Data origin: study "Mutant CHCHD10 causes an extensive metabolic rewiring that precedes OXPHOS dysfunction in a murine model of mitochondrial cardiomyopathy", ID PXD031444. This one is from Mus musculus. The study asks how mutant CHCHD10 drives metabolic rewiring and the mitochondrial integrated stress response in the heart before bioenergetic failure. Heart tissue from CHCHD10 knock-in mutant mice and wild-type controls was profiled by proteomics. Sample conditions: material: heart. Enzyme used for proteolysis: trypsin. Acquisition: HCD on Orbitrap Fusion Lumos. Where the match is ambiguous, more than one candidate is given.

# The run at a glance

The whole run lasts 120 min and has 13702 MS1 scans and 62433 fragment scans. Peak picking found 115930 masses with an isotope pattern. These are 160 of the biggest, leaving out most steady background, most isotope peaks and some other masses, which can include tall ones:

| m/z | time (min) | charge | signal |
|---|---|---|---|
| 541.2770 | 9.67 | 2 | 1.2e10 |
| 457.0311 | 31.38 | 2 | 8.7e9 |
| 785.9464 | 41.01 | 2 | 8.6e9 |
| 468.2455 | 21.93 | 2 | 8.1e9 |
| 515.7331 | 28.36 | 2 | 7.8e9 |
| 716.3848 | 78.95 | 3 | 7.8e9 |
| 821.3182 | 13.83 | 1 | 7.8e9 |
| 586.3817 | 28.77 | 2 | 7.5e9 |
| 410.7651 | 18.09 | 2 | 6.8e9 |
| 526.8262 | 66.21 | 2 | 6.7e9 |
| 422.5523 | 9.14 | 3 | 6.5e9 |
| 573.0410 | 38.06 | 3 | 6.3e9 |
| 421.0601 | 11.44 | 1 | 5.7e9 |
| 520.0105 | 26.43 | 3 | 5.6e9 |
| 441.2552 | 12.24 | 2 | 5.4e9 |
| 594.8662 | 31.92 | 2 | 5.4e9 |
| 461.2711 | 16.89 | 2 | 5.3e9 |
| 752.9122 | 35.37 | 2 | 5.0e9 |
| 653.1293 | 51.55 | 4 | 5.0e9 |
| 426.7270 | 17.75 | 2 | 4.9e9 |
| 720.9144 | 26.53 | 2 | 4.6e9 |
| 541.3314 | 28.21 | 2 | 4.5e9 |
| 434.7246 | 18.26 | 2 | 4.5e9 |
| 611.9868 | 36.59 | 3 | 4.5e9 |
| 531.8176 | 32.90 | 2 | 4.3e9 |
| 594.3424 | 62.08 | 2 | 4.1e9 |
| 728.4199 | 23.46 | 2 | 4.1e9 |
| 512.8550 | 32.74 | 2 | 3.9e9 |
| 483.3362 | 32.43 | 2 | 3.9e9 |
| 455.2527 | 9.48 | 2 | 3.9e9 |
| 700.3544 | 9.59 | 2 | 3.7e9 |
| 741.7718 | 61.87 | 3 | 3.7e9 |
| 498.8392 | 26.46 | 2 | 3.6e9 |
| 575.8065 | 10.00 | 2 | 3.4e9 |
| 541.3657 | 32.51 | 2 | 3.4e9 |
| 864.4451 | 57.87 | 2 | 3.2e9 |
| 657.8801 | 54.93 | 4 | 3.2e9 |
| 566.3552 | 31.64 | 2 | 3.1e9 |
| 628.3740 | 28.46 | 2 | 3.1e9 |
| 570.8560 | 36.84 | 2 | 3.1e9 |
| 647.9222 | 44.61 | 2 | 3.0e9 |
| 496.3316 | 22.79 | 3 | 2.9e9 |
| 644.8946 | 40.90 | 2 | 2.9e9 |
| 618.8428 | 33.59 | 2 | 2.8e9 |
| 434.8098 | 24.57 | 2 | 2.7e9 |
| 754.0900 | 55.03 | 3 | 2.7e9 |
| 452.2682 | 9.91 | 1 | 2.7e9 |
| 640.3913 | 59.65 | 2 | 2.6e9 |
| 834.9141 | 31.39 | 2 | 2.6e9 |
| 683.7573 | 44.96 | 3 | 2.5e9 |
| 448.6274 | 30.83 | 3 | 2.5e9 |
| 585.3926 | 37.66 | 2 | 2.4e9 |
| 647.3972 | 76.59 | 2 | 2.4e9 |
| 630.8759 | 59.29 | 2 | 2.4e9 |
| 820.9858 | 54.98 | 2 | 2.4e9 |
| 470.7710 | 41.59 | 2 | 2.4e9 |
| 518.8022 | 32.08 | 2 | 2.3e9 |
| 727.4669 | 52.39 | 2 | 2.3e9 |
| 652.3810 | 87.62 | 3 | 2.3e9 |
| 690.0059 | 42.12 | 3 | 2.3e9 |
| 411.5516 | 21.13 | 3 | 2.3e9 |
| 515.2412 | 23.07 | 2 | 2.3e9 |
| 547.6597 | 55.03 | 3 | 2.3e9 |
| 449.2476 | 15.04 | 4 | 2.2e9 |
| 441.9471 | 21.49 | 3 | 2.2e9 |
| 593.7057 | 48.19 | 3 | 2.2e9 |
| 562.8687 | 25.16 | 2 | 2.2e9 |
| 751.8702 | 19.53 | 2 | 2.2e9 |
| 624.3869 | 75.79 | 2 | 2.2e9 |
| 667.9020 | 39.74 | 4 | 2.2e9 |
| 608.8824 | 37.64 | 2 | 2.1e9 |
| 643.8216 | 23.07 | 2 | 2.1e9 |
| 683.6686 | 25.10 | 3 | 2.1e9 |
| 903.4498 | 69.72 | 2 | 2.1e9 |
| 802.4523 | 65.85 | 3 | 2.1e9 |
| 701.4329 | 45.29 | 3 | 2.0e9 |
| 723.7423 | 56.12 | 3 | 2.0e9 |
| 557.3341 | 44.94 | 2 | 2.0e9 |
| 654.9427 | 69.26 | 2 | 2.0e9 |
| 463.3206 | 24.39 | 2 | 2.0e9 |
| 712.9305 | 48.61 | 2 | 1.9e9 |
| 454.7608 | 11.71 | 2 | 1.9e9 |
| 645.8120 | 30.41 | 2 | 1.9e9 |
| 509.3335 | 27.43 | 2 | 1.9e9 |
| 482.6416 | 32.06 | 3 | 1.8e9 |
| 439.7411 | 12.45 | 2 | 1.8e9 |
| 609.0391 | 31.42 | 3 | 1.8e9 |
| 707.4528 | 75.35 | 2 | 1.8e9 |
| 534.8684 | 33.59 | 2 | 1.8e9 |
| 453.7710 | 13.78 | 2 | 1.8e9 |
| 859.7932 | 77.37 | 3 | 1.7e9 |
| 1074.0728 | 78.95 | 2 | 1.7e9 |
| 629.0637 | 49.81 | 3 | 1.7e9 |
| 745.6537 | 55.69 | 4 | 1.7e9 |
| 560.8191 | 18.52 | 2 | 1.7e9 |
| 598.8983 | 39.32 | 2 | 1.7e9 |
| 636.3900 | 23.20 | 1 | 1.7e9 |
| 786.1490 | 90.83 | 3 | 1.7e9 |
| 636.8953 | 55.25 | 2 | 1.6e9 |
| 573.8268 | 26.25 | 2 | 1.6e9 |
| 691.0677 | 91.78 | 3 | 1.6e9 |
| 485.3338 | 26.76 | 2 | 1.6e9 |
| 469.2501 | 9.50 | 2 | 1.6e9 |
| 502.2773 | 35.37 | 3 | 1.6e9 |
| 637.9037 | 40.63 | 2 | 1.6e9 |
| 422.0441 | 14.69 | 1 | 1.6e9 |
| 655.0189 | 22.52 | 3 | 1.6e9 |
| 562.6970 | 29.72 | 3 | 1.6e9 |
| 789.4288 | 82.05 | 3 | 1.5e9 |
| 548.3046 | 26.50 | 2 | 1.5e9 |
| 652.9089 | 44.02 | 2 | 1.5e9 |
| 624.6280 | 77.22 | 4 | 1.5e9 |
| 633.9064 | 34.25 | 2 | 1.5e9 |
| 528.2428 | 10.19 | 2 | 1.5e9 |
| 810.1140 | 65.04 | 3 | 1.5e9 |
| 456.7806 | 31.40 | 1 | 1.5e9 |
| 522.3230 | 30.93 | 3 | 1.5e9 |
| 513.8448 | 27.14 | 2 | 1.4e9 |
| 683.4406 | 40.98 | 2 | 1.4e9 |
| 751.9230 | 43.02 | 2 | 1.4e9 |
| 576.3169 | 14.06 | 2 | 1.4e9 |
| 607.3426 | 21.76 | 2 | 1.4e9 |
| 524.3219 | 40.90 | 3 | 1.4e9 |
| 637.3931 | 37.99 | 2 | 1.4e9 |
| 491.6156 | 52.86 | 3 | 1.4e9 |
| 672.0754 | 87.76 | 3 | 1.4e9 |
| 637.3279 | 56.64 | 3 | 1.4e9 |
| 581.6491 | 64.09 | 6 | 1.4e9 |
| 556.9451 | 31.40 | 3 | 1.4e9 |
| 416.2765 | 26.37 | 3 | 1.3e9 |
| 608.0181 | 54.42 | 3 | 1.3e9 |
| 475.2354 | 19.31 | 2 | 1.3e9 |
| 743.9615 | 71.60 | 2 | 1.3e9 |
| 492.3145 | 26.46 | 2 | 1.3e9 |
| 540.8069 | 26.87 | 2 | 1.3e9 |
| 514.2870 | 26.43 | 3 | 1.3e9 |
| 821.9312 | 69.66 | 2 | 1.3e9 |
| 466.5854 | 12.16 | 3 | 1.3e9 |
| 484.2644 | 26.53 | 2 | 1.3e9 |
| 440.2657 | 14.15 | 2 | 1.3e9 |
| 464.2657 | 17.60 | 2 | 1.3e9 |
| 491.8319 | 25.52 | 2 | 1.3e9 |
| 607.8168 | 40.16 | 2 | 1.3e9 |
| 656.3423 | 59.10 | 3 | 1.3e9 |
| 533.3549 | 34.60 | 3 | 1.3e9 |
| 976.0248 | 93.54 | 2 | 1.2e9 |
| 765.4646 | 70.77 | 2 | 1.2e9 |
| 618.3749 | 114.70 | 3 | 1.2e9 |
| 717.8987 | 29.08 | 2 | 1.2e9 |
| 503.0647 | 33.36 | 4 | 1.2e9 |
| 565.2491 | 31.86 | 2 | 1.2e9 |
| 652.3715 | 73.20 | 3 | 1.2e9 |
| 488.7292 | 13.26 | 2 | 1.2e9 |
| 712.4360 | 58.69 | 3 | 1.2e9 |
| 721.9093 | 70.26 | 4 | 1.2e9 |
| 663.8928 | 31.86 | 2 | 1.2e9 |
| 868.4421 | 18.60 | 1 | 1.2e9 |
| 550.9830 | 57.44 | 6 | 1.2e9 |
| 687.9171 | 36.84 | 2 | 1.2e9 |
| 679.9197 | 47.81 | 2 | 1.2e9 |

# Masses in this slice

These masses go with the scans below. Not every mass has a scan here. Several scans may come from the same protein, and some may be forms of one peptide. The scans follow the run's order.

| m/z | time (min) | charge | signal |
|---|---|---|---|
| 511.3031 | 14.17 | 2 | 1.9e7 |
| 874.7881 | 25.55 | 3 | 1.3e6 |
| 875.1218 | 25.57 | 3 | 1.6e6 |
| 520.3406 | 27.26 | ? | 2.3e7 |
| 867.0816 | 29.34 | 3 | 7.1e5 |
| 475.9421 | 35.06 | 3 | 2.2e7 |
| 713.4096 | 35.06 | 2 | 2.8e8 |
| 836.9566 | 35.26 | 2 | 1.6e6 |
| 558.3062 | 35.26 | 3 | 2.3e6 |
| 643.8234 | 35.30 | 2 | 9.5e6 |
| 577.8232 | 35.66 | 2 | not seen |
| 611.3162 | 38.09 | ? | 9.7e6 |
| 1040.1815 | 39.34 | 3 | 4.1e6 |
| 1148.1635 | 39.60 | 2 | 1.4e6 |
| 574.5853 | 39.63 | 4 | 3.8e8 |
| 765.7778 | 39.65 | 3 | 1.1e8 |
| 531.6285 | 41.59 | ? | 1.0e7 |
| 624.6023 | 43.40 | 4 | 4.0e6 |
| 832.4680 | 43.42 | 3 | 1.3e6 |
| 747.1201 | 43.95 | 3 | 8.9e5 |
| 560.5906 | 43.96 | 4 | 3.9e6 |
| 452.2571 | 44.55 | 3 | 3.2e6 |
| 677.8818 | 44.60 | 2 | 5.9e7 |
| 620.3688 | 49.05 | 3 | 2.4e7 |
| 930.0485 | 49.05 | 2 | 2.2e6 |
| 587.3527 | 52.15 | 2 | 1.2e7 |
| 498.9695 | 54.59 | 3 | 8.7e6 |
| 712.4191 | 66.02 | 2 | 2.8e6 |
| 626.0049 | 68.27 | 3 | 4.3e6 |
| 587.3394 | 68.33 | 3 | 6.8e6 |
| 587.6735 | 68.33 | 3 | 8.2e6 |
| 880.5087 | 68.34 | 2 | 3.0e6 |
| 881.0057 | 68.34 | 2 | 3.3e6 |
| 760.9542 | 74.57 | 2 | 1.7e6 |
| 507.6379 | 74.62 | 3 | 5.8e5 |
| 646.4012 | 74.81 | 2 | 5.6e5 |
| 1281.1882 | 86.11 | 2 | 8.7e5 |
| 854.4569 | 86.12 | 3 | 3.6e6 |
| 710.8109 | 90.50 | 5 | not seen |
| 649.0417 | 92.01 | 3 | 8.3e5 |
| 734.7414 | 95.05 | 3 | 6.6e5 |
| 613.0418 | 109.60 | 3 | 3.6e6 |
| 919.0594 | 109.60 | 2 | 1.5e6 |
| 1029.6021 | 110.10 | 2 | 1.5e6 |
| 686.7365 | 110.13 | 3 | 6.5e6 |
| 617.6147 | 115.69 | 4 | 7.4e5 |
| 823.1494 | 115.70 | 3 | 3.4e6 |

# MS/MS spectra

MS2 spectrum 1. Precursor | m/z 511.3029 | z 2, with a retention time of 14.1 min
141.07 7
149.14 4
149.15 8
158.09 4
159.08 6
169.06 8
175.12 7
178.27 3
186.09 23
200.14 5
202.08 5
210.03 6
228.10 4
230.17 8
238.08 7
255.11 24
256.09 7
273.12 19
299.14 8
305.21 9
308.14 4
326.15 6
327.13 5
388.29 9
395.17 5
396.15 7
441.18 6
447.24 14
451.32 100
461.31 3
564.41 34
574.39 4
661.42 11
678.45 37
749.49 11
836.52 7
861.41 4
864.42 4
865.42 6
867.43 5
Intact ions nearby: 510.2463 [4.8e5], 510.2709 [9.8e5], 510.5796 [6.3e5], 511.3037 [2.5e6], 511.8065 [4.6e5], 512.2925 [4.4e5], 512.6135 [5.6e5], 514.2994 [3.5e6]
Annotation: 141.07 (internal SA-H2O), 158.09 (a2), 159.08 (internal SA), 169.06 (b2-NH3), 186.09 (b2), 202.08 (internal NS), 255.11 (b3-H2O), 256.09 (b3-NH3), 273.12 (b3), 305.21 (whole tag), 326.15 (b4-H2O), 327.13 (b4-NH3), 441.18 (b5-NH3), 451.32 (y1), 564.41 (y2), 661.42 (y3-NH3), 678.45 (y3), 749.49 (y4), 836.52 (y5)
Suggested sequence: ANSANLK[TMTpro] - confident
Protein: Glucose-6-phosphate isomerase (Gpi, P06745)

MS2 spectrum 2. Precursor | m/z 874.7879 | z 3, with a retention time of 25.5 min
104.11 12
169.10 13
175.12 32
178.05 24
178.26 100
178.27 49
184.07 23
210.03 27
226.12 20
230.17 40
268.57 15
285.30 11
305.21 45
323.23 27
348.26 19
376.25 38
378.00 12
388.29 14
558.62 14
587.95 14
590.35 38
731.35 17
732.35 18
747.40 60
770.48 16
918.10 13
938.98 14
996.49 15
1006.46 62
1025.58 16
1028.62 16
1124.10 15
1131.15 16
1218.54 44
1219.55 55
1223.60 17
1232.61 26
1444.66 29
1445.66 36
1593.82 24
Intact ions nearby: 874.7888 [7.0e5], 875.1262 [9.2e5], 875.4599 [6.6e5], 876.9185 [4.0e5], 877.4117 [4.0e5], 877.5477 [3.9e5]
Annotation: 175.12 (y1), 305.21 (whole tag), 348.26 (a1), 376.25 (b1), 590.35 (b5++), 731.35 (y6), 747.40 (b4), 1006.46 (y9), 1218.54 (y11), 1219.55 (y11 isotope)
Suggested sequence: [TMTpro]-AQQDK[TMTpro]PQPDSTSPEQMAR - fairly confident
Protein: PGC-1 and ERR-induced regulator in muscle protein 1 (Perm1, Q149B8)

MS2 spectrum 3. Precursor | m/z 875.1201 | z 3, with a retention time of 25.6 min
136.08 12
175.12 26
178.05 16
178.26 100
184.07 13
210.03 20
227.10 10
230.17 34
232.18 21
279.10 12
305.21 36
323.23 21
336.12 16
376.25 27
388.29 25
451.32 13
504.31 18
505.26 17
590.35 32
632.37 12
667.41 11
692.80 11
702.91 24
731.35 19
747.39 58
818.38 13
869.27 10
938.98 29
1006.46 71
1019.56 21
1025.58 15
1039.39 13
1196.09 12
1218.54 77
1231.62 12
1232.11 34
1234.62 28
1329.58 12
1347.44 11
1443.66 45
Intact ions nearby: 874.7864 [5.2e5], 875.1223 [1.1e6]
Annotation: 175.12 (y1), 227.10 (internal PE), 305.21 (whole tag), 376.25 (b1), 504.31 (b2), 505.26 (y4), 590.35 (b5++), 632.37 (b3), 702.91 (b7++), 731.35 (y6), 747.39 (b4), 818.38 (y7), 1006.46 (y9), 1218.54 (y11), 1329.58 (y12-NH3), 1443.66 (y13)
Suggested sequence: [TMTpro]-AQQDK[TMTpro]PQPDSTSPEQMAR as its M+1 isotope - confident
Protein: PGC-1 and ERR-induced regulator in muscle protein 1 (Perm1, Q149B8)

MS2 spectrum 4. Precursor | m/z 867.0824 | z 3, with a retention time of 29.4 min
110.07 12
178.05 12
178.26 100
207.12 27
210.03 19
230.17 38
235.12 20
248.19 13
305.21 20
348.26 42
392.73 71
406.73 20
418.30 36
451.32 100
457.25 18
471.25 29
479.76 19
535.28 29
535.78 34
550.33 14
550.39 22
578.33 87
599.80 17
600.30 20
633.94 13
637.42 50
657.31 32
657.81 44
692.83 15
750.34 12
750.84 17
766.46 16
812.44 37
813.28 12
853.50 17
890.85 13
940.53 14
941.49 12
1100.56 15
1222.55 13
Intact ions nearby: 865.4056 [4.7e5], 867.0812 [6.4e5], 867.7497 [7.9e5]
Annotation: 110.07 (imm. H), 207.12 (internal PH-CO), 235.12 (internal PH), 305.21 (whole tag), 406.73 (b4++), 418.30 (b1), 451.32 (y1), 471.25 (b5++), 535.28 (b6++), 535.78 (b6++ isotope), 550.33 (a2), 550.39 (y2), 578.33 (b2), 599.80 (b7++), 600.30 (b7++ isotope), 637.42 (y3), 657.31 (b8++), 657.81 (b8++ isotope), 692.83 (b9++), 750.34 (b10++), 750.84 (b10++ isotope), 766.46 (y4), 812.44 (b4), 853.50 (y5), 940.53 (y6), 941.49 (b5), 1100.56 (y7)
Suggested sequence: [TMTpro]-LC[Carbamidomethyl]PHEQEDADC[Carbamidomethyl]SSESVK[TMTpro] - confident
Protein: Macrophage scavenger receptor types I and II (Msr1, P30204)

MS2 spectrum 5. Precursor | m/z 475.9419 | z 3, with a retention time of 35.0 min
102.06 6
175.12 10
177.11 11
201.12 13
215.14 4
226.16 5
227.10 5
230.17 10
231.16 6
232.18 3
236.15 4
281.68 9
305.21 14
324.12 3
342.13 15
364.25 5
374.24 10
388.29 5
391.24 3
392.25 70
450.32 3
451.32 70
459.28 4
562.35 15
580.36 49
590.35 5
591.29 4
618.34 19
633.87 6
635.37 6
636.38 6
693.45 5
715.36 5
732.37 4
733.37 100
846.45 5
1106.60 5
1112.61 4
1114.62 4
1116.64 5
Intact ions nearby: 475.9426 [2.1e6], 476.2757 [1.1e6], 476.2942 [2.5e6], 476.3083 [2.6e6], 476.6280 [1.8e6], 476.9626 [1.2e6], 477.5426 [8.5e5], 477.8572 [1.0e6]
Annotation: 102.06 (imm. E), 226.16 (y1++), 227.10 (internal PE), 281.68 (y2-H2O++), 305.21 (whole tag), 324.12 (internal PED-H2O), 342.13 (internal PED), 364.25 (a1), 392.25 (b1), 451.32 (y1), 562.35 (y2-H2O), 580.36 (y2), 590.35 (a3), 618.34 (b3), 693.45 (y3), 715.36 (b4-H2O), 733.37 (b4), 846.45 (b5)
Suggested sequence: [TMTpro]-SPEDLEK[TMTpro] - confident
Protein: Glucose-6-phosphate isomerase (Gpi, P06745) (or a close relative)

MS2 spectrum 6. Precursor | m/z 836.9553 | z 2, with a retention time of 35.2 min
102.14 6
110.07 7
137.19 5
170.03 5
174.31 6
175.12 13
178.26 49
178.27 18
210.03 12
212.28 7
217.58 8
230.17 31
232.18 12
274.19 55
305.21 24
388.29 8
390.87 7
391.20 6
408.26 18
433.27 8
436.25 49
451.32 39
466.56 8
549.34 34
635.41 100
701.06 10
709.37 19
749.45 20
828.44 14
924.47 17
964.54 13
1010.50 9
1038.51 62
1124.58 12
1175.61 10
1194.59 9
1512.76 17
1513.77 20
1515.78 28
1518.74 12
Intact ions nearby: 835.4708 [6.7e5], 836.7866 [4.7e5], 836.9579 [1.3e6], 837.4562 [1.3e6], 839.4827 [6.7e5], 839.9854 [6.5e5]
Annotation: 305.21 (whole tag), 408.26 (a1), 436.25 (b1), 451.32 (y1), 549.34 (b2), 635.41 (y3), 709.37 (b3), 749.45 (y4), 828.44 (prec-NH3++), 924.47 (b5), 964.54 (y6), 1038.51 (b6), 1124.58 (y7)
Suggested sequence: [TMTpro]-MLC[Carbamidomethyl]QSNPSK[TMTpro] - confident
Protein: Leukocyte elastase inhibitor (Serpinb9, O08797)

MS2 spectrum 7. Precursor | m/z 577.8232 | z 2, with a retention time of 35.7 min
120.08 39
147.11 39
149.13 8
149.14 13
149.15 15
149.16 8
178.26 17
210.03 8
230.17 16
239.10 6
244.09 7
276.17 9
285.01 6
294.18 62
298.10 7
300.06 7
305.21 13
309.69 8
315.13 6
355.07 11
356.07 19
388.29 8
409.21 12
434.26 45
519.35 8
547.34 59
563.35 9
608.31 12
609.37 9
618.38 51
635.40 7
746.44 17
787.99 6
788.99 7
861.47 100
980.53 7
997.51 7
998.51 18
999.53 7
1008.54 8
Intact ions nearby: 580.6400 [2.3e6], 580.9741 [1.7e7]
Annotation: 276.17 (y2), 305.21 (whole tag), 434.26 (b1), 519.35 (a2), 547.34 (b2), 608.31 (y6), 618.38 (b3), 861.47 (b6-H2O), 980.53 (b7)
Suggested sequence: [TMTpro]-ELASSSTR - confident
Protein: Collagen alpha-1(XVII) chain (Col17a1, Q07563)

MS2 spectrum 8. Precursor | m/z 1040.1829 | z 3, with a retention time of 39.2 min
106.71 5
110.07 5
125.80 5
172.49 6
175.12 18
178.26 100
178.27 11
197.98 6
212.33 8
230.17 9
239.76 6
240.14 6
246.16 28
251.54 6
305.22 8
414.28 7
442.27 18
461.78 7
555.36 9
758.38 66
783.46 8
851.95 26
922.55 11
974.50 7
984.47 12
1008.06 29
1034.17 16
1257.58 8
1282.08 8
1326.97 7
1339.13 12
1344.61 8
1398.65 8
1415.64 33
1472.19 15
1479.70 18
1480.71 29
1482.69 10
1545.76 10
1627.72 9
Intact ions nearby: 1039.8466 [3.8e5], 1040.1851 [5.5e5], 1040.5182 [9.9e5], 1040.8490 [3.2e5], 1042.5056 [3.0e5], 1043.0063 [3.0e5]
Annotation: nothing assigned
Suggested sequence: not identified

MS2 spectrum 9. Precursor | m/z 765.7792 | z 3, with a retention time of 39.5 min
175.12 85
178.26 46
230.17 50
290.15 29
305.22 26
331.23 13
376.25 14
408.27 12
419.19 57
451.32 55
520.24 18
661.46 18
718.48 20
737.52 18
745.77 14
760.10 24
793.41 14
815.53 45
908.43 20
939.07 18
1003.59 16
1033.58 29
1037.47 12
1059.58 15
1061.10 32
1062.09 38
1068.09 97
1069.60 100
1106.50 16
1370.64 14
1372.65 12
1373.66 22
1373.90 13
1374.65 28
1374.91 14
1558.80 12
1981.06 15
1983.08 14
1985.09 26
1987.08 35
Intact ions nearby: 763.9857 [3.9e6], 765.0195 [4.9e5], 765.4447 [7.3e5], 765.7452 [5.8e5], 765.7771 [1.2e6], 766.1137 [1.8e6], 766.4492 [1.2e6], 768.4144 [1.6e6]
Annotation: 175.12 (y1), 290.15 (y2), 305.22 (whole tag), 419.19 (y3), 737.52 (b1), 760.10 (prec-NH3+++), 939.07 (b9++), 1003.59 (b10++), 1061.10 (b11++), 1558.80 (y11)
Suggested sequence: [TMTpro]-K[TMTpro]TSFGSLK[TMTpro]DEDR - fairly confident
Protein: NADH dehydrogenase [ubiquinone] flavoprotein 1, mitochondrial (Ndufv1, Q91YT0)

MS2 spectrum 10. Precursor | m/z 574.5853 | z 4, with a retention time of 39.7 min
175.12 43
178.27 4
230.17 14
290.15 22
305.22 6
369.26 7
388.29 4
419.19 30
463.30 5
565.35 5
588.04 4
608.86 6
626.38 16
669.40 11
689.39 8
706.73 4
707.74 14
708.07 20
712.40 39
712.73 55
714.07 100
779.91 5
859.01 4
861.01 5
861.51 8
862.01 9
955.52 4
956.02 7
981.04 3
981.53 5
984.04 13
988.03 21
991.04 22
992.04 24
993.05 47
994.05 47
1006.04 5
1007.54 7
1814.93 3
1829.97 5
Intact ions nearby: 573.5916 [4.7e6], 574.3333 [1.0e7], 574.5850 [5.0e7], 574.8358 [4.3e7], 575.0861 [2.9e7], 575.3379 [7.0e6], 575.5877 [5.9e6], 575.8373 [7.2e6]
The same neutral mass as scan 9, in a different charge state and at about the same time. Shared peaks include that scan's y1, y2 and y3.
Annotation: 175.12 (y1), 290.15 (y2), 305.22 (whole tag), 369.26 (b1++), 419.19 (y3), 463.30 (b3++), 565.35 (b5++), 588.04 (b8+++), 608.86 (b6++), 626.38 (b9+++), 669.40 (b10+++), 707.74 (b11+++), 708.07 (b11+++ isotope), 779.91 (y11++)
Suggested sequence: [TMTpro]-K[TMTpro]TSFGSLK[TMTpro]DEDR - confident
Protein: NADH dehydrogenase [ubiquinone] flavoprotein 1, mitochondrial (Ndufv1, Q91YT0)

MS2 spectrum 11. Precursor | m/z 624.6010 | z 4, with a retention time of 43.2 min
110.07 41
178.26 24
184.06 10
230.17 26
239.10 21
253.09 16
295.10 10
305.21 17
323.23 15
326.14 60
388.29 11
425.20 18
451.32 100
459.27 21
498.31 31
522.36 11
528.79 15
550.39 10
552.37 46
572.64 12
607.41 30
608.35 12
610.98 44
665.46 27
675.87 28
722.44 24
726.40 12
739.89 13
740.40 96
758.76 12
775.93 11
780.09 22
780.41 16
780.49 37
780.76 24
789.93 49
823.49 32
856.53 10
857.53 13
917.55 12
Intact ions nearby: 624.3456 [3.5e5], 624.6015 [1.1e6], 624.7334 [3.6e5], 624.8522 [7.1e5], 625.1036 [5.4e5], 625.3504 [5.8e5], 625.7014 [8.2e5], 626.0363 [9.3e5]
Annotation: 110.07 (imm. H), 253.09 (internal HD), 305.21 (whole tag), 451.32 (y1), 459.27 (y5++), 498.31 (b3++), 552.37 (y2), 572.64 (b9+++), 610.98 (b10+++), 675.87 (b6++), 740.40 (b7++), 789.93 (b8++), 917.55 (y5)
Suggested sequence: [TMTpro]-EK[TMTpro]EPEEEVHDLTK[TMTpro] - confident
Protein: Fermitin family homolog 3 (Fermt3, Q8K1B8)

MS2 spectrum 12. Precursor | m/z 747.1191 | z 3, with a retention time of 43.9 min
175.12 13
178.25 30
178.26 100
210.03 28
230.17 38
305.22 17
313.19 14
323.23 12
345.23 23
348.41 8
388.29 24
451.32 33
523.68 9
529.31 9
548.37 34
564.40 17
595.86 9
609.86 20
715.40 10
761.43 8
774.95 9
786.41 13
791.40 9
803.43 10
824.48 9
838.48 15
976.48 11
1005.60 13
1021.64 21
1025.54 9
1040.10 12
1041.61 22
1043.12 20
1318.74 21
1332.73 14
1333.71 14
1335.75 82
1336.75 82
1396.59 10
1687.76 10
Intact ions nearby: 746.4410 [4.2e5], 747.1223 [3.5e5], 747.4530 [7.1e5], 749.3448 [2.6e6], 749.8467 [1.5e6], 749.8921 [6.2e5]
Annotation: 305.22 (whole tag), 451.32 (y1), 529.31 (b2), 564.40 (y2), 609.86 (b5++), 715.40 (b7++), 786.41 (b4), 838.48 (b9++), 1021.64 (y6)
Suggested sequence: [TMTpro]-SHQEK[TMTpro]PNFVIK[TMTpro] - confident
Protein: Histidine--tRNA ligase, mitochondrial (Hars2, Q99KK9)

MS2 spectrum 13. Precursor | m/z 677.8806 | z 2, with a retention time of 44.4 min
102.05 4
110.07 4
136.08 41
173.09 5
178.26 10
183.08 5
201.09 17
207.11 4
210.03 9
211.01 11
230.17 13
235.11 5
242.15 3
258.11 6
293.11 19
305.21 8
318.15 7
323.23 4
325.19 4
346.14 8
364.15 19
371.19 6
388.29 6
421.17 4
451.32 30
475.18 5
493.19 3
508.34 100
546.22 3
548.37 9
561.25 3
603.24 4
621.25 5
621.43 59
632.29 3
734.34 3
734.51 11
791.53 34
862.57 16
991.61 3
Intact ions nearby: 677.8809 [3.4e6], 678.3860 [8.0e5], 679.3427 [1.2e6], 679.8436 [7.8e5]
Annotation: 102.05 (a1), 136.08 (imm. Y), 173.09 (a2), 183.08 (b2-H2O), 201.09 (b2), 207.11 (internal AY-CO), 235.11 (internal AY), 242.15 (internal AGL), 258.11 (internal EAG), 293.11 (internal YE), 305.21 (whole tag), 346.14 (b3-H2O), 364.15 (b3), 371.19 (internal EAGL), 421.17 (internal YEAG), 451.32 (y1), 475.18 (b4-H2O), 493.19 (b4), 508.34 (y2), 546.22 (b5-H2O), 603.24 (b6-H2O), 621.25 (b6), 621.43 (y3), 734.34 (b7), 734.51 (y4), 791.53 (y5), 862.57 (y6), 991.61 (y7)
Suggested sequence: EAYEAGLIGK[TMTpro] - confident
Protein: NADH dehydrogenase [ubiquinone] flavoprotein 1, mitochondrial (Ndufv1, Q91YT0)

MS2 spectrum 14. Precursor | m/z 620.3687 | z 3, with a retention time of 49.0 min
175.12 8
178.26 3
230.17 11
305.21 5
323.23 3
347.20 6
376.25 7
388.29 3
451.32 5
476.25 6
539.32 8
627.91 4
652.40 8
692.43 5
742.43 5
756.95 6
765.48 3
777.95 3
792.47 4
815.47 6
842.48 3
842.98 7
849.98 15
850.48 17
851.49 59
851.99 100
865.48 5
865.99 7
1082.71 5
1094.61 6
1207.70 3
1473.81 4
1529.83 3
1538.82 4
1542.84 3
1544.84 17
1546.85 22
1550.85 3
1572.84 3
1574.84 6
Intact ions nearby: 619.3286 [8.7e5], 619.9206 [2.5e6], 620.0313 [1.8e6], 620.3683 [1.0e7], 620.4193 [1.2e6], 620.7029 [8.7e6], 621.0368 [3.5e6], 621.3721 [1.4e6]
Annotation: 175.12 (y1), 305.21 (whole tag), 347.20 (y3), 376.25 (b1), 476.25 (y4), 539.32 (b2), 627.91 (b6++), 652.40 (b3), 692.43 (b7++), 742.43 (y10++), 756.95 (b8++), 765.48 (b4), 792.47 (b9++), 1094.61 (y7), 1207.70 (y8)
Suggested sequence: [TMTpro]-AYLLGK[TMTpro]EEATR - confident
Protein: Sequestosome-1 (Sqstm1, Q64337)

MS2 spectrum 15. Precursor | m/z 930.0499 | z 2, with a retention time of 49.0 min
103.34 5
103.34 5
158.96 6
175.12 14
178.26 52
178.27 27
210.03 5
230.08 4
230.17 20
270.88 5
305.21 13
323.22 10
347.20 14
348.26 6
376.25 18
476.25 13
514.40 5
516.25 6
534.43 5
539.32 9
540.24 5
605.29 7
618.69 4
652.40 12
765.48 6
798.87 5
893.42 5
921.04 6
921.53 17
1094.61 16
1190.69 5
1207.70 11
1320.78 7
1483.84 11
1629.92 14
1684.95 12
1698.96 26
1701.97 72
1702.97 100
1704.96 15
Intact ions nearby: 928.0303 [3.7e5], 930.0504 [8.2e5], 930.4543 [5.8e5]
Same neutral mass as scan 14, in a different charge state and at about the same time. The peaks in common include scan 14's b2, b3, b4, y1, y3, y4, y7 and y8.
Annotation: 175.12 (y1), 305.21 (whole tag), 347.20 (y3), 348.26 (a1), 376.25 (b1), 476.25 (y4), 539.32 (b2), 605.29 (y5), 652.40 (b3), 765.48 (b4), 921.04 (prec-H2O++), 921.53 (prec-NH3++), 1094.61 (y7), 1207.70 (y8), 1320.78 (y9), 1483.84 (y10)
Suggested sequence: [TMTpro]-AYLLGK[TMTpro]EEATR - confident
Protein: Sequestosome-1 (Sqstm1, Q64337)

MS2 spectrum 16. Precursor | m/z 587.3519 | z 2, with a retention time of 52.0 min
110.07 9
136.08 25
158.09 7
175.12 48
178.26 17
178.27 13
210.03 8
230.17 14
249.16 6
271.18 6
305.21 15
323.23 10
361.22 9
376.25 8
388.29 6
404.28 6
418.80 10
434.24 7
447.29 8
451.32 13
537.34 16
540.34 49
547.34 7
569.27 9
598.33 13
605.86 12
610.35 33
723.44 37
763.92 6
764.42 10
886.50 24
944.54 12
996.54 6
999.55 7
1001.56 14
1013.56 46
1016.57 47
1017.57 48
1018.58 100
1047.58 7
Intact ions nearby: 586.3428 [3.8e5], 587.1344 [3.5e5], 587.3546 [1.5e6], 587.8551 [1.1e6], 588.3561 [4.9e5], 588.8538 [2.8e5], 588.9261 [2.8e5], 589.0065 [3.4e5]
Annotation: 136.08 (imm. Y), 158.09 (y1-NH3), 175.12 (y1), 271.18 (y2-NH3), 305.21 (whole tag), 376.25 (b1), 434.24 (y3-NH3), 447.29 (b2), 610.35 (b3), 723.44 (b4), 886.50 (b5)
Suggested sequence: [TMTpro]-AAYIYIR - confident
Protein: NADH dehydrogenase [ubiquinone] flavoprotein 1, mitochondrial (Ndufv1, Q91YT0)

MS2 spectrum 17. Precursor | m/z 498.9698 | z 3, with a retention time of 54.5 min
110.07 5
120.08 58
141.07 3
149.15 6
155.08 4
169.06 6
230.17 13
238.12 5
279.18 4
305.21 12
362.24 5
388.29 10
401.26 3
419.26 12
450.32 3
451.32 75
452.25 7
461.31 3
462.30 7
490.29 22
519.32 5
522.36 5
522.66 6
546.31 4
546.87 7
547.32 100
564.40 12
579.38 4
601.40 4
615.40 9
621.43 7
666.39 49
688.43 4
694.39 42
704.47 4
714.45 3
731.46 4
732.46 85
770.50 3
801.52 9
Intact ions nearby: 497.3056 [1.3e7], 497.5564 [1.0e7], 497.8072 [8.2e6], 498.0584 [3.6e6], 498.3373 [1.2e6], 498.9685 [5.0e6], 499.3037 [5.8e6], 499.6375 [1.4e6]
Annotation: 120.08 (imm. F), 141.07 (internal T[Dehydrated]G), 238.12 (internal PT[Dehydrated]G), 305.21 (whole tag), 362.24 (b1), 401.26 (y5++), 419.26 (b2), 451.32 (y1), 462.30 (a3), 490.29 (b3), 519.32 (a4), 547.32 (b4), 564.40 (y2), 621.43 (y3), 666.39 (a5), 694.39 (b5), 704.47 (y4), 801.52 (y5)
Suggested sequence: [TMTpro]-GGAGFPT[Dehydrated]GLK[TMTpro] - fairly confident
Protein: NADH dehydrogenase [ubiquinone] flavoprotein 1, mitochondrial (Ndufv1, Q91YT0)

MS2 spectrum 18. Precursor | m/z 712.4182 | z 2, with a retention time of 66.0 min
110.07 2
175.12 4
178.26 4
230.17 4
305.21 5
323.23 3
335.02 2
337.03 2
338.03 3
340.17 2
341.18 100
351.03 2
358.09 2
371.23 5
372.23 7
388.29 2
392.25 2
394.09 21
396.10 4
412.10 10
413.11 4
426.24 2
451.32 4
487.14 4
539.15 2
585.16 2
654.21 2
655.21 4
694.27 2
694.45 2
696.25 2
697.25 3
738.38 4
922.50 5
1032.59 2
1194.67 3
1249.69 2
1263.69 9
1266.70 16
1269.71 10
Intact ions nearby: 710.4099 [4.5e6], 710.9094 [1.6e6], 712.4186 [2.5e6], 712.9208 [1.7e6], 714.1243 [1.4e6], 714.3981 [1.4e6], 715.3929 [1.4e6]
Annotation: 175.12 (y1), 305.21 (whole tag), 372.23 (y3-NH3), 392.25 (b1), 738.38 (b4), 922.50 (b6), 1032.59 (y9)
Suggested sequence: [TMTpro]-SMSQLAILTR - fairly confident
Protein: Ubiquitin carboxyl-terminal hydrolase 47 (Usp47, Q8BY87)

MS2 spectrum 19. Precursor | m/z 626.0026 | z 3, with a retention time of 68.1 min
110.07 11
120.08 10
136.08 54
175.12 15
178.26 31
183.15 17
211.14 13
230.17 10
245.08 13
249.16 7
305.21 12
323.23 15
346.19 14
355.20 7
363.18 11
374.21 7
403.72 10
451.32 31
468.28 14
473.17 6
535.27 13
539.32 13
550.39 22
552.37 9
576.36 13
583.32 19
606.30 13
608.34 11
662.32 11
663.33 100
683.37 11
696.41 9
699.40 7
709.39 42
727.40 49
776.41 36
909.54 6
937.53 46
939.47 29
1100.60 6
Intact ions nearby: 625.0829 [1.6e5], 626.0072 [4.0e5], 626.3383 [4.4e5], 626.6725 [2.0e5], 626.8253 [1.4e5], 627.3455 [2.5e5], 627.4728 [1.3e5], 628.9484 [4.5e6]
Annotation: 136.08 (imm. Y), 175.12 (y1), 183.15 (internal PL-CO), 211.14 (internal PL), 305.21 (whole tag), 363.18 (y3), 374.21 (internal PLY), 468.28 (b1), 535.27 (y5), 539.32 (b2), 606.30 (y6), 608.34 (b3-H2O), 663.33 (y7), 699.40 (a4), 709.39 (b4-H2O), 727.40 (b4), 776.41 (y8), 909.54 (a6), 937.53 (b6), 939.47 (y9), 1100.60 (b7)
Suggested sequence: [TMTpro]-YASTPLYLGATAGMR - confident
Protein: Ectonucleoside triphosphate diphosphohydrolase 2 (Entpd2, O55026)

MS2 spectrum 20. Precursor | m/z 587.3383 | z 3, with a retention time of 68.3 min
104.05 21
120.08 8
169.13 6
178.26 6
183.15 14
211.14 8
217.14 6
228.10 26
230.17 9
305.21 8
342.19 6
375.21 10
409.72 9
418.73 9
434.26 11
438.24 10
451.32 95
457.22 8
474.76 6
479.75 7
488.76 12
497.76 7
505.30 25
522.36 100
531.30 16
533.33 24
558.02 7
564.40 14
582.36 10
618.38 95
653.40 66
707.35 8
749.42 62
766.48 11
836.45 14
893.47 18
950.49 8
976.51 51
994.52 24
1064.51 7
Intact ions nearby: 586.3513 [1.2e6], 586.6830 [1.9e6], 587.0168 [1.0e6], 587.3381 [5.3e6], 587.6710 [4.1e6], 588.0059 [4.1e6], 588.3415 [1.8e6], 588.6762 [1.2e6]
Annotation: 104.05 (imm. M), 305.21 (whole tag), 434.26 (b1), 451.32 (y1), 505.30 (b2), 522.36 (y2), 618.38 (b3), 653.40 (y3), 749.42 (b4), 766.48 (y4), 836.45 (b5), 893.47 (b6), 976.51 (b7-H2O), 994.52 (b7)
Suggested sequence: [TMTpro]-EALMSGTLMAK[TMTpro] - confident
Protein: PGC-1 and ERR-induced regulator in muscle protein 1 (Perm1, Q149B8)

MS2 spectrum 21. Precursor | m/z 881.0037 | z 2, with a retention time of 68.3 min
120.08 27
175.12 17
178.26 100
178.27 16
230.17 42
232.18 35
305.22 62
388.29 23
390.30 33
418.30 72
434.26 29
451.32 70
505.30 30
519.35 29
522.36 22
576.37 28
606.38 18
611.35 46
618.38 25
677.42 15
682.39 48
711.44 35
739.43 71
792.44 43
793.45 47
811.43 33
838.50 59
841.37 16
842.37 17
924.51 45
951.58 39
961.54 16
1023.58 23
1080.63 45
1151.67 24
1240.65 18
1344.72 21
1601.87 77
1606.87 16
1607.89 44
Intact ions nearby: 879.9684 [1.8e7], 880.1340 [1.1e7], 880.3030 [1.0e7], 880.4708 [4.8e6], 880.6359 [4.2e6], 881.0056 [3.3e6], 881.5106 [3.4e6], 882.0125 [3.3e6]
Annotation: 305.22 (whole tag), 434.26 (b1), 451.32 (y1), 505.30 (b2), 522.36 (y2), 618.38 (b3)
Suggested sequence: [TMTpro]-EALMSGTLMAK[TMTpro] as its M+1 isotope - leaning
Protein: PGC-1 and ERR-induced regulator in muscle protein 1 (Perm1, Q149B8), if the peptide is right

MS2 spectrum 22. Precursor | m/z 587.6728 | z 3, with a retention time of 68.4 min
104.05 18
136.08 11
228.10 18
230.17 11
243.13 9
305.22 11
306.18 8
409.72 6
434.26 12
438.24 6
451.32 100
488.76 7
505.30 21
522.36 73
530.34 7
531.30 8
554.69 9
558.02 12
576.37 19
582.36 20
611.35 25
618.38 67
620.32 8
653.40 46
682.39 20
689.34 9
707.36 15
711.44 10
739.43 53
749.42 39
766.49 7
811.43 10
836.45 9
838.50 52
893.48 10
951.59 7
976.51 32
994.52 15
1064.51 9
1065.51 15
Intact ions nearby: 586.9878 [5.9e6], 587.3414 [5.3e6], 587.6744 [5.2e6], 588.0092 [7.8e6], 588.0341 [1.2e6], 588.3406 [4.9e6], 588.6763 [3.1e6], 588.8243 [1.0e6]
Annotation: 104.05 (imm. M), 305.22 (whole tag), 434.26 (b1), 451.32 (y1), 505.30 (b2), 522.36 (y2), 618.38 (b3), 653.40 (y3), 749.42 (b4), 766.49 (y4), 836.45 (b5), 893.48 (b6), 976.51 (b7-H2O), 994.52 (b7)
Suggested sequence: [TMTpro]-EALMSGTLMAK[TMTpro] as its M+1 isotope - confident
Protein: PGC-1 and ERR-induced regulator in muscle protein 1 (Perm1, Q149B8)

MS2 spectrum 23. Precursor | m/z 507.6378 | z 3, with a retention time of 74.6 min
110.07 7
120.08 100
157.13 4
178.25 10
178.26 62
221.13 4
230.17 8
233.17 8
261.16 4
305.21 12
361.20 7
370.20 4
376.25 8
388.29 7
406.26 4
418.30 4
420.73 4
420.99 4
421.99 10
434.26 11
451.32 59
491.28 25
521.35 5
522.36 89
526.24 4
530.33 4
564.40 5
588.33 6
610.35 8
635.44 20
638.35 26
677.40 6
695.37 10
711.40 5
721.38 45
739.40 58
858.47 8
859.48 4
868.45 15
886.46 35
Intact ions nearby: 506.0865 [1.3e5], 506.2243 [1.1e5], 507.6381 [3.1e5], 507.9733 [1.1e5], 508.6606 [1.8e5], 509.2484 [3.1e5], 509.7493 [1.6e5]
Annotation: 120.08 (imm. F), 233.17 (internal FL-CO), 261.16 (internal FL), 305.21 (whole tag), 406.26 (a1), 434.26 (b1), 451.32 (y1), 491.28 (b2), 522.36 (y2), 610.35 (a3), 635.44 (y3), 638.35 (b3), 711.40 (a4), 721.38 (b4-H2O), 739.40 (b4), 858.47 (a5), 868.45 (b5-H2O), 886.46 (b5)
Suggested sequence: [TMTpro]-EGFTFLAK[TMTpro] - confident
Protein: Ubiquitin-like modifier-activating enzyme ATG7 (Atg7, Q9D906)

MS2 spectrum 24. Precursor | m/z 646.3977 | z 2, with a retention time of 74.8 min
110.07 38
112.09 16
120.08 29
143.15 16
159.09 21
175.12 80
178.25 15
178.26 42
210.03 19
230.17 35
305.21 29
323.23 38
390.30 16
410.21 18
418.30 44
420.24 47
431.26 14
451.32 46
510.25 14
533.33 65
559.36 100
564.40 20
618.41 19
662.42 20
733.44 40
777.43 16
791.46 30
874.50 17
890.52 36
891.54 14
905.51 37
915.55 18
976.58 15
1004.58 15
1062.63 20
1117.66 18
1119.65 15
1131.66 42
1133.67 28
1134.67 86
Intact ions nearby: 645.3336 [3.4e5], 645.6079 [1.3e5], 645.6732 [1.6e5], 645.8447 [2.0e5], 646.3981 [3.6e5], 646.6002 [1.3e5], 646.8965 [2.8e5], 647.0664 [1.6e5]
Annotation: 112.09 (imm. R-NH3), 175.12 (y1), 305.21 (whole tag), 390.30 (a1), 418.30 (b1), 559.36 (y5), 618.41 (b3), 733.44 (b4), 874.50 (y8), 915.55 (b6-H2O)
Suggested sequence: [TMTpro]-ISLDLSLAR - tentative
Protein: Histidine--tRNA ligase, mitochondrial (Hars2, Q99KK9), if the peptide is right

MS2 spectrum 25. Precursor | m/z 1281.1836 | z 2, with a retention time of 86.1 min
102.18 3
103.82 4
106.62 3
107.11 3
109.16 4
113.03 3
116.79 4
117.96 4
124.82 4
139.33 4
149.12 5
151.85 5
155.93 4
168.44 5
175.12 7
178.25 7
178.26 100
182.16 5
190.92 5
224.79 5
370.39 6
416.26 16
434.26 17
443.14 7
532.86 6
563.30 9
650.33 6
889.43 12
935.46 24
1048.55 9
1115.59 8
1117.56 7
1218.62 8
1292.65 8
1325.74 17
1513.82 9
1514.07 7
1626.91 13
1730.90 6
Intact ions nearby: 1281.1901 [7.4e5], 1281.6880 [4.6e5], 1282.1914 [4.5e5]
Annotation: 175.12 (y1), 416.26 (y3), 434.26 (b1), 563.30 (b2), 650.33 (b3), 889.43 (y7), 935.46 (b6), 1048.55 (b7), 1115.59 (y9), 1117.56 (b8-H2O), 1218.62 (b9-H2O), 1325.74 (y11), 1513.82 (y13), 1626.91 (y14)
Suggested sequence: [TMTpro]-EESGLDLSTPILITEQDQIR - confident
Protein: PGC-1 and ERR-induced regulator in muscle protein 1 (Perm1, Q149B8)

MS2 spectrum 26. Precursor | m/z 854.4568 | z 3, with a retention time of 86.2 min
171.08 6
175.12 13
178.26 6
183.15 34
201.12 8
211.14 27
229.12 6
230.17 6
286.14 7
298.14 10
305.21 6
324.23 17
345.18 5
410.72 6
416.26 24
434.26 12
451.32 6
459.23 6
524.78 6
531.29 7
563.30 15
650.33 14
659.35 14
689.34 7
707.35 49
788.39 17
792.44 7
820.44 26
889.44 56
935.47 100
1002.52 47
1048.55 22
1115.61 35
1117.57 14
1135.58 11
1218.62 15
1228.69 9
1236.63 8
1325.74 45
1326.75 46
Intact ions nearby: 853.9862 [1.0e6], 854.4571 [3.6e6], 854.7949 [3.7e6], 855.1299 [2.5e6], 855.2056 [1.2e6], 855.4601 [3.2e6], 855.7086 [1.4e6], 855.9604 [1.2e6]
The same neutral mass as scan 25, in a different charge state and at about the same time. The peaks in common include that scan's b3, b6, b7, y1, y3, y7, y9 and y11.
Annotation: 175.12 (y1), 183.15 (internal PI-CO), 201.12 (internal LS), 211.14 (internal PI), 229.12 (internal LD), 286.14 (internal GLD), 305.21 (whole tag), 324.23 (internal PIL), 416.26 (y3), 434.26 (b1), 531.29 (y4), 563.30 (b2), 650.33 (b3), 659.35 (y5), 689.34 (b4-H2O), 707.35 (b4), 788.39 (y6), 792.44 (a5), 820.44 (b5), 889.44 (y7), 935.47 (b6), 1002.52 (y8), 1048.55 (b7), 1115.61 (y9), 1117.57 (b8-H2O), 1135.58 (b8), 1218.62 (b9-H2O), 1228.69 (y10), 1236.63 (b9), 1325.74 (y11), 1326.75 (y11 isotope)
Suggested sequence: [TMTpro]-EESGLDLSTPILITEQDQIR - fairly confident
Protein: PGC-1 and ERR-induced regulator in muscle protein 1 (Perm1, Q149B8)

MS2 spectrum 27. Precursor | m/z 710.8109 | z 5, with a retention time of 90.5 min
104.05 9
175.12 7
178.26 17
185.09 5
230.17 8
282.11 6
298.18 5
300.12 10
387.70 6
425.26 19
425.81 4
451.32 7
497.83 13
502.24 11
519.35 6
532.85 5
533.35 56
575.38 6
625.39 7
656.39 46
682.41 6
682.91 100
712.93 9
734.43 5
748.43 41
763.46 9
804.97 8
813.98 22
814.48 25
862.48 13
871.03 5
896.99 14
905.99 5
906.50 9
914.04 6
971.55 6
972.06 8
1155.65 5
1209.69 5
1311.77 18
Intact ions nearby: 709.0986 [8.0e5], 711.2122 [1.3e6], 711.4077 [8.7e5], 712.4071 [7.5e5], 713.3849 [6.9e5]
Annotation: 104.05 (imm. M), 175.12 (y1), 185.09 (internal PS), 282.11 (internal PSD-H2O), 300.12 (internal PSD), 425.26 (y3), 425.81 (b2++), 497.83 (b4++), 533.35 (b5++), 625.39 (b7++), 656.39 (y8++), 682.91 (b8++), 712.93 (y9++), 748.43 (b9++), 763.46 (y10++), 804.97 (b10++), 813.98 (y11++), 814.48 (y11++ isotope), 862.48 (b11++), 896.99 (b12-H2O++), 905.99 (b12++), 906.50 (b12++ isotope), 914.04 (y13++), 971.55 (y14++), 972.06 (y14++ isotope), 1311.77 (y8)
Suggested sequence: [TMTpro]-LK[TMTpro]GSAPSDMLDSLTTIPELK[TMTpro]DHLR - confident
Protein: Fermitin family homolog 3 (Fermt3, Q8K1B8)

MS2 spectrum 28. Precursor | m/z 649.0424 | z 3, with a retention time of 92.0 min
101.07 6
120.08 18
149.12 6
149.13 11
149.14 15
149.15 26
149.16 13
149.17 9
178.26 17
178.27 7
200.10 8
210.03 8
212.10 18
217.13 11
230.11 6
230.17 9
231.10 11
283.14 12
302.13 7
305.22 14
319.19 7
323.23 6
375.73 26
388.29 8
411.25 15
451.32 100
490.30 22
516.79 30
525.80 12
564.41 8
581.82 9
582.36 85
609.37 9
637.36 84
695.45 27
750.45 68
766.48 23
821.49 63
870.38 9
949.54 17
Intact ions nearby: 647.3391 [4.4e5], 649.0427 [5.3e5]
Annotation: 101.07 (imm. Q), 120.08 (imm. F), 200.10 (internal AQ), 212.10 (internal QT-H2O), 230.11 (internal QT), 231.10 (internal TE), 302.13 (internal TEA), 305.22 (whole tag), 451.32 (y1), 490.30 (b2), 582.36 (y2), 609.37 (a3), 637.36 (b3), 695.45 (y3), 750.45 (b4), 766.48 (y4), 821.49 (b5), 949.54 (b6)
Suggested sequence: [TMTpro]-ANFLAQTEALMK[TMTpro] - confident
Protein: Glucose-6-phosphate isomerase (Gpi, P06745)

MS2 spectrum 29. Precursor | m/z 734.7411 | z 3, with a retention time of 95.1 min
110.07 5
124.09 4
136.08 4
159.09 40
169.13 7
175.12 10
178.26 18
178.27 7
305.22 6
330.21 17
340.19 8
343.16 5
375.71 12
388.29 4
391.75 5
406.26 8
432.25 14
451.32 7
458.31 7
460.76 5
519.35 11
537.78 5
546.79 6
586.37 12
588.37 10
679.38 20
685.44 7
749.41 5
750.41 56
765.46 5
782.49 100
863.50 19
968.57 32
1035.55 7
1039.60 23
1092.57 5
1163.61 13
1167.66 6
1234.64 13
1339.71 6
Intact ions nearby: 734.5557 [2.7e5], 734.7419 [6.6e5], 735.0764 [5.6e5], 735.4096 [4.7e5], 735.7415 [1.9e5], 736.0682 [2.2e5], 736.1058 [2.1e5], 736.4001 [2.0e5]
Annotation: 159.09 (imm. W), 175.12 (y1), 305.22 (whole tag), 343.16 (internal LGDG), 391.75 (y7++), 406.26 (b1), 458.31 (y4), 519.35 (b2), 586.37 (y5), 679.38 (b3), 685.44 (y6), 750.41 (b4), 765.46 (y7-NH3), 782.49 (y7), 863.50 (b5), 968.57 (y8), 1035.55 (b7), 1039.60 (y9), 1092.57 (b8), 1163.61 (b9), 1167.66 (y11), 1234.64 (b10), 1339.71 (y13)
Suggested sequence: [TMTpro]-TIC[Carbamidomethyl]ALGDGAAWPVQGLIR - confident
Protein: NADH dehydrogenase [ubiquinone] flavoprotein 1, mitochondrial (Ndufv1, Q91YT0)

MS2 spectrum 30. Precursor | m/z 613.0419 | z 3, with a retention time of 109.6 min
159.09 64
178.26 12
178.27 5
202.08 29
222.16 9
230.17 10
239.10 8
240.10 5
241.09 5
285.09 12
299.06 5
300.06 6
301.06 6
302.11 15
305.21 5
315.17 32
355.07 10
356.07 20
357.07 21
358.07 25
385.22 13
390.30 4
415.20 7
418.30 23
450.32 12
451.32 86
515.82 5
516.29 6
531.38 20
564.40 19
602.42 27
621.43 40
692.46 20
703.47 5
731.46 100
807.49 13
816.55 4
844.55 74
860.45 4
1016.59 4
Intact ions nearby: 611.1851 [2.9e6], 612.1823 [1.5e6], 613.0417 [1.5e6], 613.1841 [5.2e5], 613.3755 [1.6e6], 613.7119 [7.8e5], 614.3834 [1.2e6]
Annotation: 159.09 (imm. W), 302.11 (internal WD), 305.21 (whole tag), 390.30 (a1), 415.20 (internal LWD), 418.30 (b1), 451.32 (y1), 531.38 (b2), 564.40 (y2), 602.42 (b3), 621.43 (y3), 692.46 (y4), 703.47 (a4), 731.46 (b4), 807.49 (y5), 816.55 (a5), 844.55 (b5)
Suggested sequence: [TMTpro]-IIAELWDAGIK[TMTpro] - confident
Protein: Histidine--tRNA ligase, mitochondrial (Hars2, Q99KK9)

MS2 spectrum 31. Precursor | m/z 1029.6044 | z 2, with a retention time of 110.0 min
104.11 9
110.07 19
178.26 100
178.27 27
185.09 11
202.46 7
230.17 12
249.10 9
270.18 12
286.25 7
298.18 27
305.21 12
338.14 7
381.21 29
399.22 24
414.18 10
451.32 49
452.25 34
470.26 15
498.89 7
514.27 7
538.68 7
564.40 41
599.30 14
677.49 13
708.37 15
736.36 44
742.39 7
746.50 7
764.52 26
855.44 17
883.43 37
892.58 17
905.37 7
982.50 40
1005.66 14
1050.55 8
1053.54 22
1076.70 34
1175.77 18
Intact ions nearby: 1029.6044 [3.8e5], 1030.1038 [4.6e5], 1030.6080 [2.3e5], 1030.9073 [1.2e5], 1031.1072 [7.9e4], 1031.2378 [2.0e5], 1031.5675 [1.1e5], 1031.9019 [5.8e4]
Annotation: 110.07 (imm. H), 185.09 (b2), 270.18 (a3), 298.18 (b3), 305.21 (whole tag), 338.14 (internal AEH), 381.21 (b4-H2O), 399.22 (b4), 414.18 (internal EHF), 451.32 (y1), 452.25 (b5-H2O), 470.26 (b5), 564.40 (y2), 599.30 (b6), 677.49 (y3), 708.37 (a7), 736.36 (b7), 764.52 (y4), 855.44 (a8), 883.43 (b8), 892.58 (y5), 982.50 (b9), 1005.66 (y6), 1053.54 (b10), 1076.70 (y7), 1175.77 (y8)
Suggested sequence: [Acetyl]-AALTAEHFVALQSLLK[TMTpro] - confident
Protein: COMM domain-containing protein 9 (Commd9, Q8K2Q0)

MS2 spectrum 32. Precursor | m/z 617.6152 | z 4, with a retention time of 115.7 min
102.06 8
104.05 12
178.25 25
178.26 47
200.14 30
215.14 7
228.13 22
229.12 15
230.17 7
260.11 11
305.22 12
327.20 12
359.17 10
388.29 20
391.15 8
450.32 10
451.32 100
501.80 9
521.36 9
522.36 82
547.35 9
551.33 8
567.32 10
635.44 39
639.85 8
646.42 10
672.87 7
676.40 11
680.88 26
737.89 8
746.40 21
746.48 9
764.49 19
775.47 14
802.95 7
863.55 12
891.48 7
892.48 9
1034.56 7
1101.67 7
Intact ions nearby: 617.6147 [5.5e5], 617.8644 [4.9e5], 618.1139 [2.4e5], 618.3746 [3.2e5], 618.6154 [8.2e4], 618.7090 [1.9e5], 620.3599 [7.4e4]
Annotation: 102.06 (imm. E), 104.05 (imm. M), 200.14 (a2), 228.13 (b2), 229.12 (internal EV), 260.11 (internal MQ), 305.22 (whole tag), 327.20 (b3), 359.17 (internal VMQ), 391.15 (internal MQM), 451.32 (y1), 501.80 (b6++), 522.36 (y2), 547.35 (internal NK[TMTpro]), 551.33 (b7++), 635.44 (y3), 646.42 (internal VNK[TMTpro]), 676.40 (y12+++), 680.88 (b9++), 737.89 (b10-NH3++), 746.40 (b10++), 746.48 (y4-H2O), 764.49 (y4), 775.47 (internal VNK[TMTpro]E), 802.95 (b11++), 863.55 (y5), 1101.67 (b7)
Suggested sequence: NLVNK[TMTpro]EVMQMLVELAK[TMTpro] - confident
Protein: Glucose-6-phosphate isomerase (Gpi, P06745)

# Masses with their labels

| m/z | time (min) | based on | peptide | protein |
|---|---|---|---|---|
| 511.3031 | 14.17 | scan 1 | ANSANLK[TMTpro] | Gpi |
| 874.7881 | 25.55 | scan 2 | [TMTpro]-AQQDK[TMTpro]PQPDSTSPEQMAR | Perm1 |
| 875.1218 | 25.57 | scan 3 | [TMTpro]-AQQDK[TMTpro]PQPDSTSPEQMAR as its M+1 isotope | Perm1 |
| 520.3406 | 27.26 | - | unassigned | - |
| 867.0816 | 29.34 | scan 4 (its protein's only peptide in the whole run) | [TMTpro]-LC[Carbamidomethyl]PHEQEDADC[Carbamidomethyl]SSESVK[TMTpro] | Msr1 (rests on one peptide) |
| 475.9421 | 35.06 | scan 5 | [TMTpro]-SPEDLEK[TMTpro] | Gpi (or a close relative) |
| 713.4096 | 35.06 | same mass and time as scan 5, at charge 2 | [TMTpro]-SPEDLEK[TMTpro] | Gpi (or a close relative) |
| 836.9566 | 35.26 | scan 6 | [TMTpro]-MLC[Carbamidomethyl]QSNPSK[TMTpro] | Serpinb9 |
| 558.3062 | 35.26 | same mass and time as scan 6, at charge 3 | [TMTpro]-MLC[Carbamidomethyl]QSNPSK[TMTpro] | Serpinb9 |
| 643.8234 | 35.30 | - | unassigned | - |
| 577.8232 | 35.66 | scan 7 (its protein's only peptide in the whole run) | [TMTpro]-ELASSSTR | Col17a1 (rests on one peptide) |
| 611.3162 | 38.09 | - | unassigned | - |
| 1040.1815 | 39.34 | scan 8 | unassigned | - |
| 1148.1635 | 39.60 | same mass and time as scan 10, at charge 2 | [TMTpro]-K[TMTpro]TSFGSLK[TMTpro]DEDR | Ndufv1 |
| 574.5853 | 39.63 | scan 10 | [TMTpro]-K[TMTpro]TSFGSLK[TMTpro]DEDR | Ndufv1 |
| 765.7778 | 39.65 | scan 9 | [TMTpro]-K[TMTpro]TSFGSLK[TMTpro]DEDR | Ndufv1 |
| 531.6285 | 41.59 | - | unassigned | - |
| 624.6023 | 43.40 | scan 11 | [TMTpro]-EK[TMTpro]EPEEEVHDLTK[TMTpro] | Fermt3 |
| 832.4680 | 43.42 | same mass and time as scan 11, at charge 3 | [TMTpro]-EK[TMTpro]EPEEEVHDLTK[TMTpro] | Fermt3 |
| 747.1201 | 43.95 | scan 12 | [TMTpro]-SHQEK[TMTpro]PNFVIK[TMTpro] | Hars2 |
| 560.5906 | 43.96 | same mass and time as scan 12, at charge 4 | [TMTpro]-SHQEK[TMTpro]PNFVIK[TMTpro] | Hars2 |
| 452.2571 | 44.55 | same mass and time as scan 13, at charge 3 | EAYEAGLIGK[TMTpro] | Ndufv1 |
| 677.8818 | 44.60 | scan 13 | EAYEAGLIGK[TMTpro] | Ndufv1 |
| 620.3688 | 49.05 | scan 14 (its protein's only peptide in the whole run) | [TMTpro]-AYLLGK[TMTpro]EEATR | Sqstm1 (rests on one peptide) |
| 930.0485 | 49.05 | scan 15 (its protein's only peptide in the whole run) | [TMTpro]-AYLLGK[TMTpro]EEATR | Sqstm1 (rests on one peptide) |
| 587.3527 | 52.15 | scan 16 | [TMTpro]-AAYIYIR | Ndufv1 |
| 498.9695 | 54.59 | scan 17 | [TMTpro]-GGAGFPT[Dehydrated]GLK[TMTpro] | Ndufv1 |
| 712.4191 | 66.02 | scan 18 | [TMTpro]-SMSQLAILTR | Usp47 |
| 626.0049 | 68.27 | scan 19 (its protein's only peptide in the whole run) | [TMTpro]-YASTPLYLGATAGMR | Entpd2 (rests on one peptide) |
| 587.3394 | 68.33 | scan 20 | [TMTpro]-EALMSGTLMAK[TMTpro] | Perm1 |
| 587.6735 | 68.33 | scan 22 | [TMTpro]-EALMSGTLMAK[TMTpro] as its M+1 isotope | Perm1 |
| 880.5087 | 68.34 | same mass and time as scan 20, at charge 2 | [TMTpro]-EALMSGTLMAK[TMTpro] | Perm1 |
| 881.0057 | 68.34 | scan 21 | [TMTpro]-EALMSGTLMAK[TMTpro] as its M+1 isotope (uncertain) | Perm1, if the peptide is right |
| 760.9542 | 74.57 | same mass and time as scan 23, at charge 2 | [TMTpro]-EGFTFLAK[TMTpro] | Atg7 |
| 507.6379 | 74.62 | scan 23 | [TMTpro]-EGFTFLAK[TMTpro] | Atg7 |
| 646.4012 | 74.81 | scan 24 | [TMTpro]-ISLDLSLAR (only a guess) | Hars2, if the peptide is right |
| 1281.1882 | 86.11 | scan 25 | [TMTpro]-EESGLDLSTPILITEQDQIR | Perm1 |
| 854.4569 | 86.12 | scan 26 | [TMTpro]-EESGLDLSTPILITEQDQIR | Perm1 |
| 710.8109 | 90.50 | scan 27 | [TMTpro]-LK[TMTpro]GSAPSDMLDSLTTIPELK[TMTpro]DHLR | Fermt3 |
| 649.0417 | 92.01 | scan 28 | [TMTpro]-ANFLAQTEALMK[TMTpro] | Gpi |
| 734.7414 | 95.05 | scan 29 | [TMTpro]-TIC[Carbamidomethyl]ALGDGAAWPVQGLIR | Ndufv1 |
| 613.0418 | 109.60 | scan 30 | [TMTpro]-IIAELWDAGIK[TMTpro] | Hars2 |
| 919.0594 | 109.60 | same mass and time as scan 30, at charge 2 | [TMTpro]-IIAELWDAGIK[TMTpro] | Hars2 |
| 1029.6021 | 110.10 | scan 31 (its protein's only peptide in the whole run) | [Acetyl]-AALTAEHFVALQSLLK[TMTpro] | Commd9 (rests on one peptide) |
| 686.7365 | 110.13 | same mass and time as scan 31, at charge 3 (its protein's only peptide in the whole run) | [Acetyl]-AALTAEHFVALQSLLK[TMTpro] | Commd9 (rests on one peptide) |
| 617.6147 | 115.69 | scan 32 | NLVNK[TMTpro]EVMQMLVELAK[TMTpro] | Gpi |
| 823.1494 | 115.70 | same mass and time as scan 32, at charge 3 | NLVNK[TMTpro]EVMQMLVELAK[TMTpro] | Gpi |

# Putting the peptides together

- Scans 1, 5, 28 and 32: 4 peptides of Glucose-6-phosphate isomerase (Gpi, P06745). These scans cover residues 19-25, 58-73, 427-438 and 455-461 of its 558 residues. 1 of the peptides could also come from a close relative.
- Scans 2, 3, 20, 22, 25 and 26: 3 peptides of PGC-1 and ERR-induced regulator in muscle protein 1 (Perm1, Q149B8). These scans cover residues 216-264 of its 807 residues. Scan 21 may belong here too.
- Scans 9, 10, 13, 16, 17 and 29: 5 peptides of NADH dehydrogenase [ubiquinone] flavoprotein 1, mitochondrial (Ndufv1, Q91YT0). These scans cover residues 29-40, 89-98, 153-159, 175-184 and 423-440 of its 464 residues.
- Scans 11 and 27: 2 peptides of Fermitin family homolog 3 (Fermt3, Q8K1B8). These scans cover residues 154-166 and 334-357 of its 665 residues.
- Scans 12 and 30: 2 peptides of Histidine--tRNA ligase, mitochondrial (Hars2, Q99KK9). These scans cover residues 47-57 and 427-437 of its 505 residues. Scan 24 may belong here too.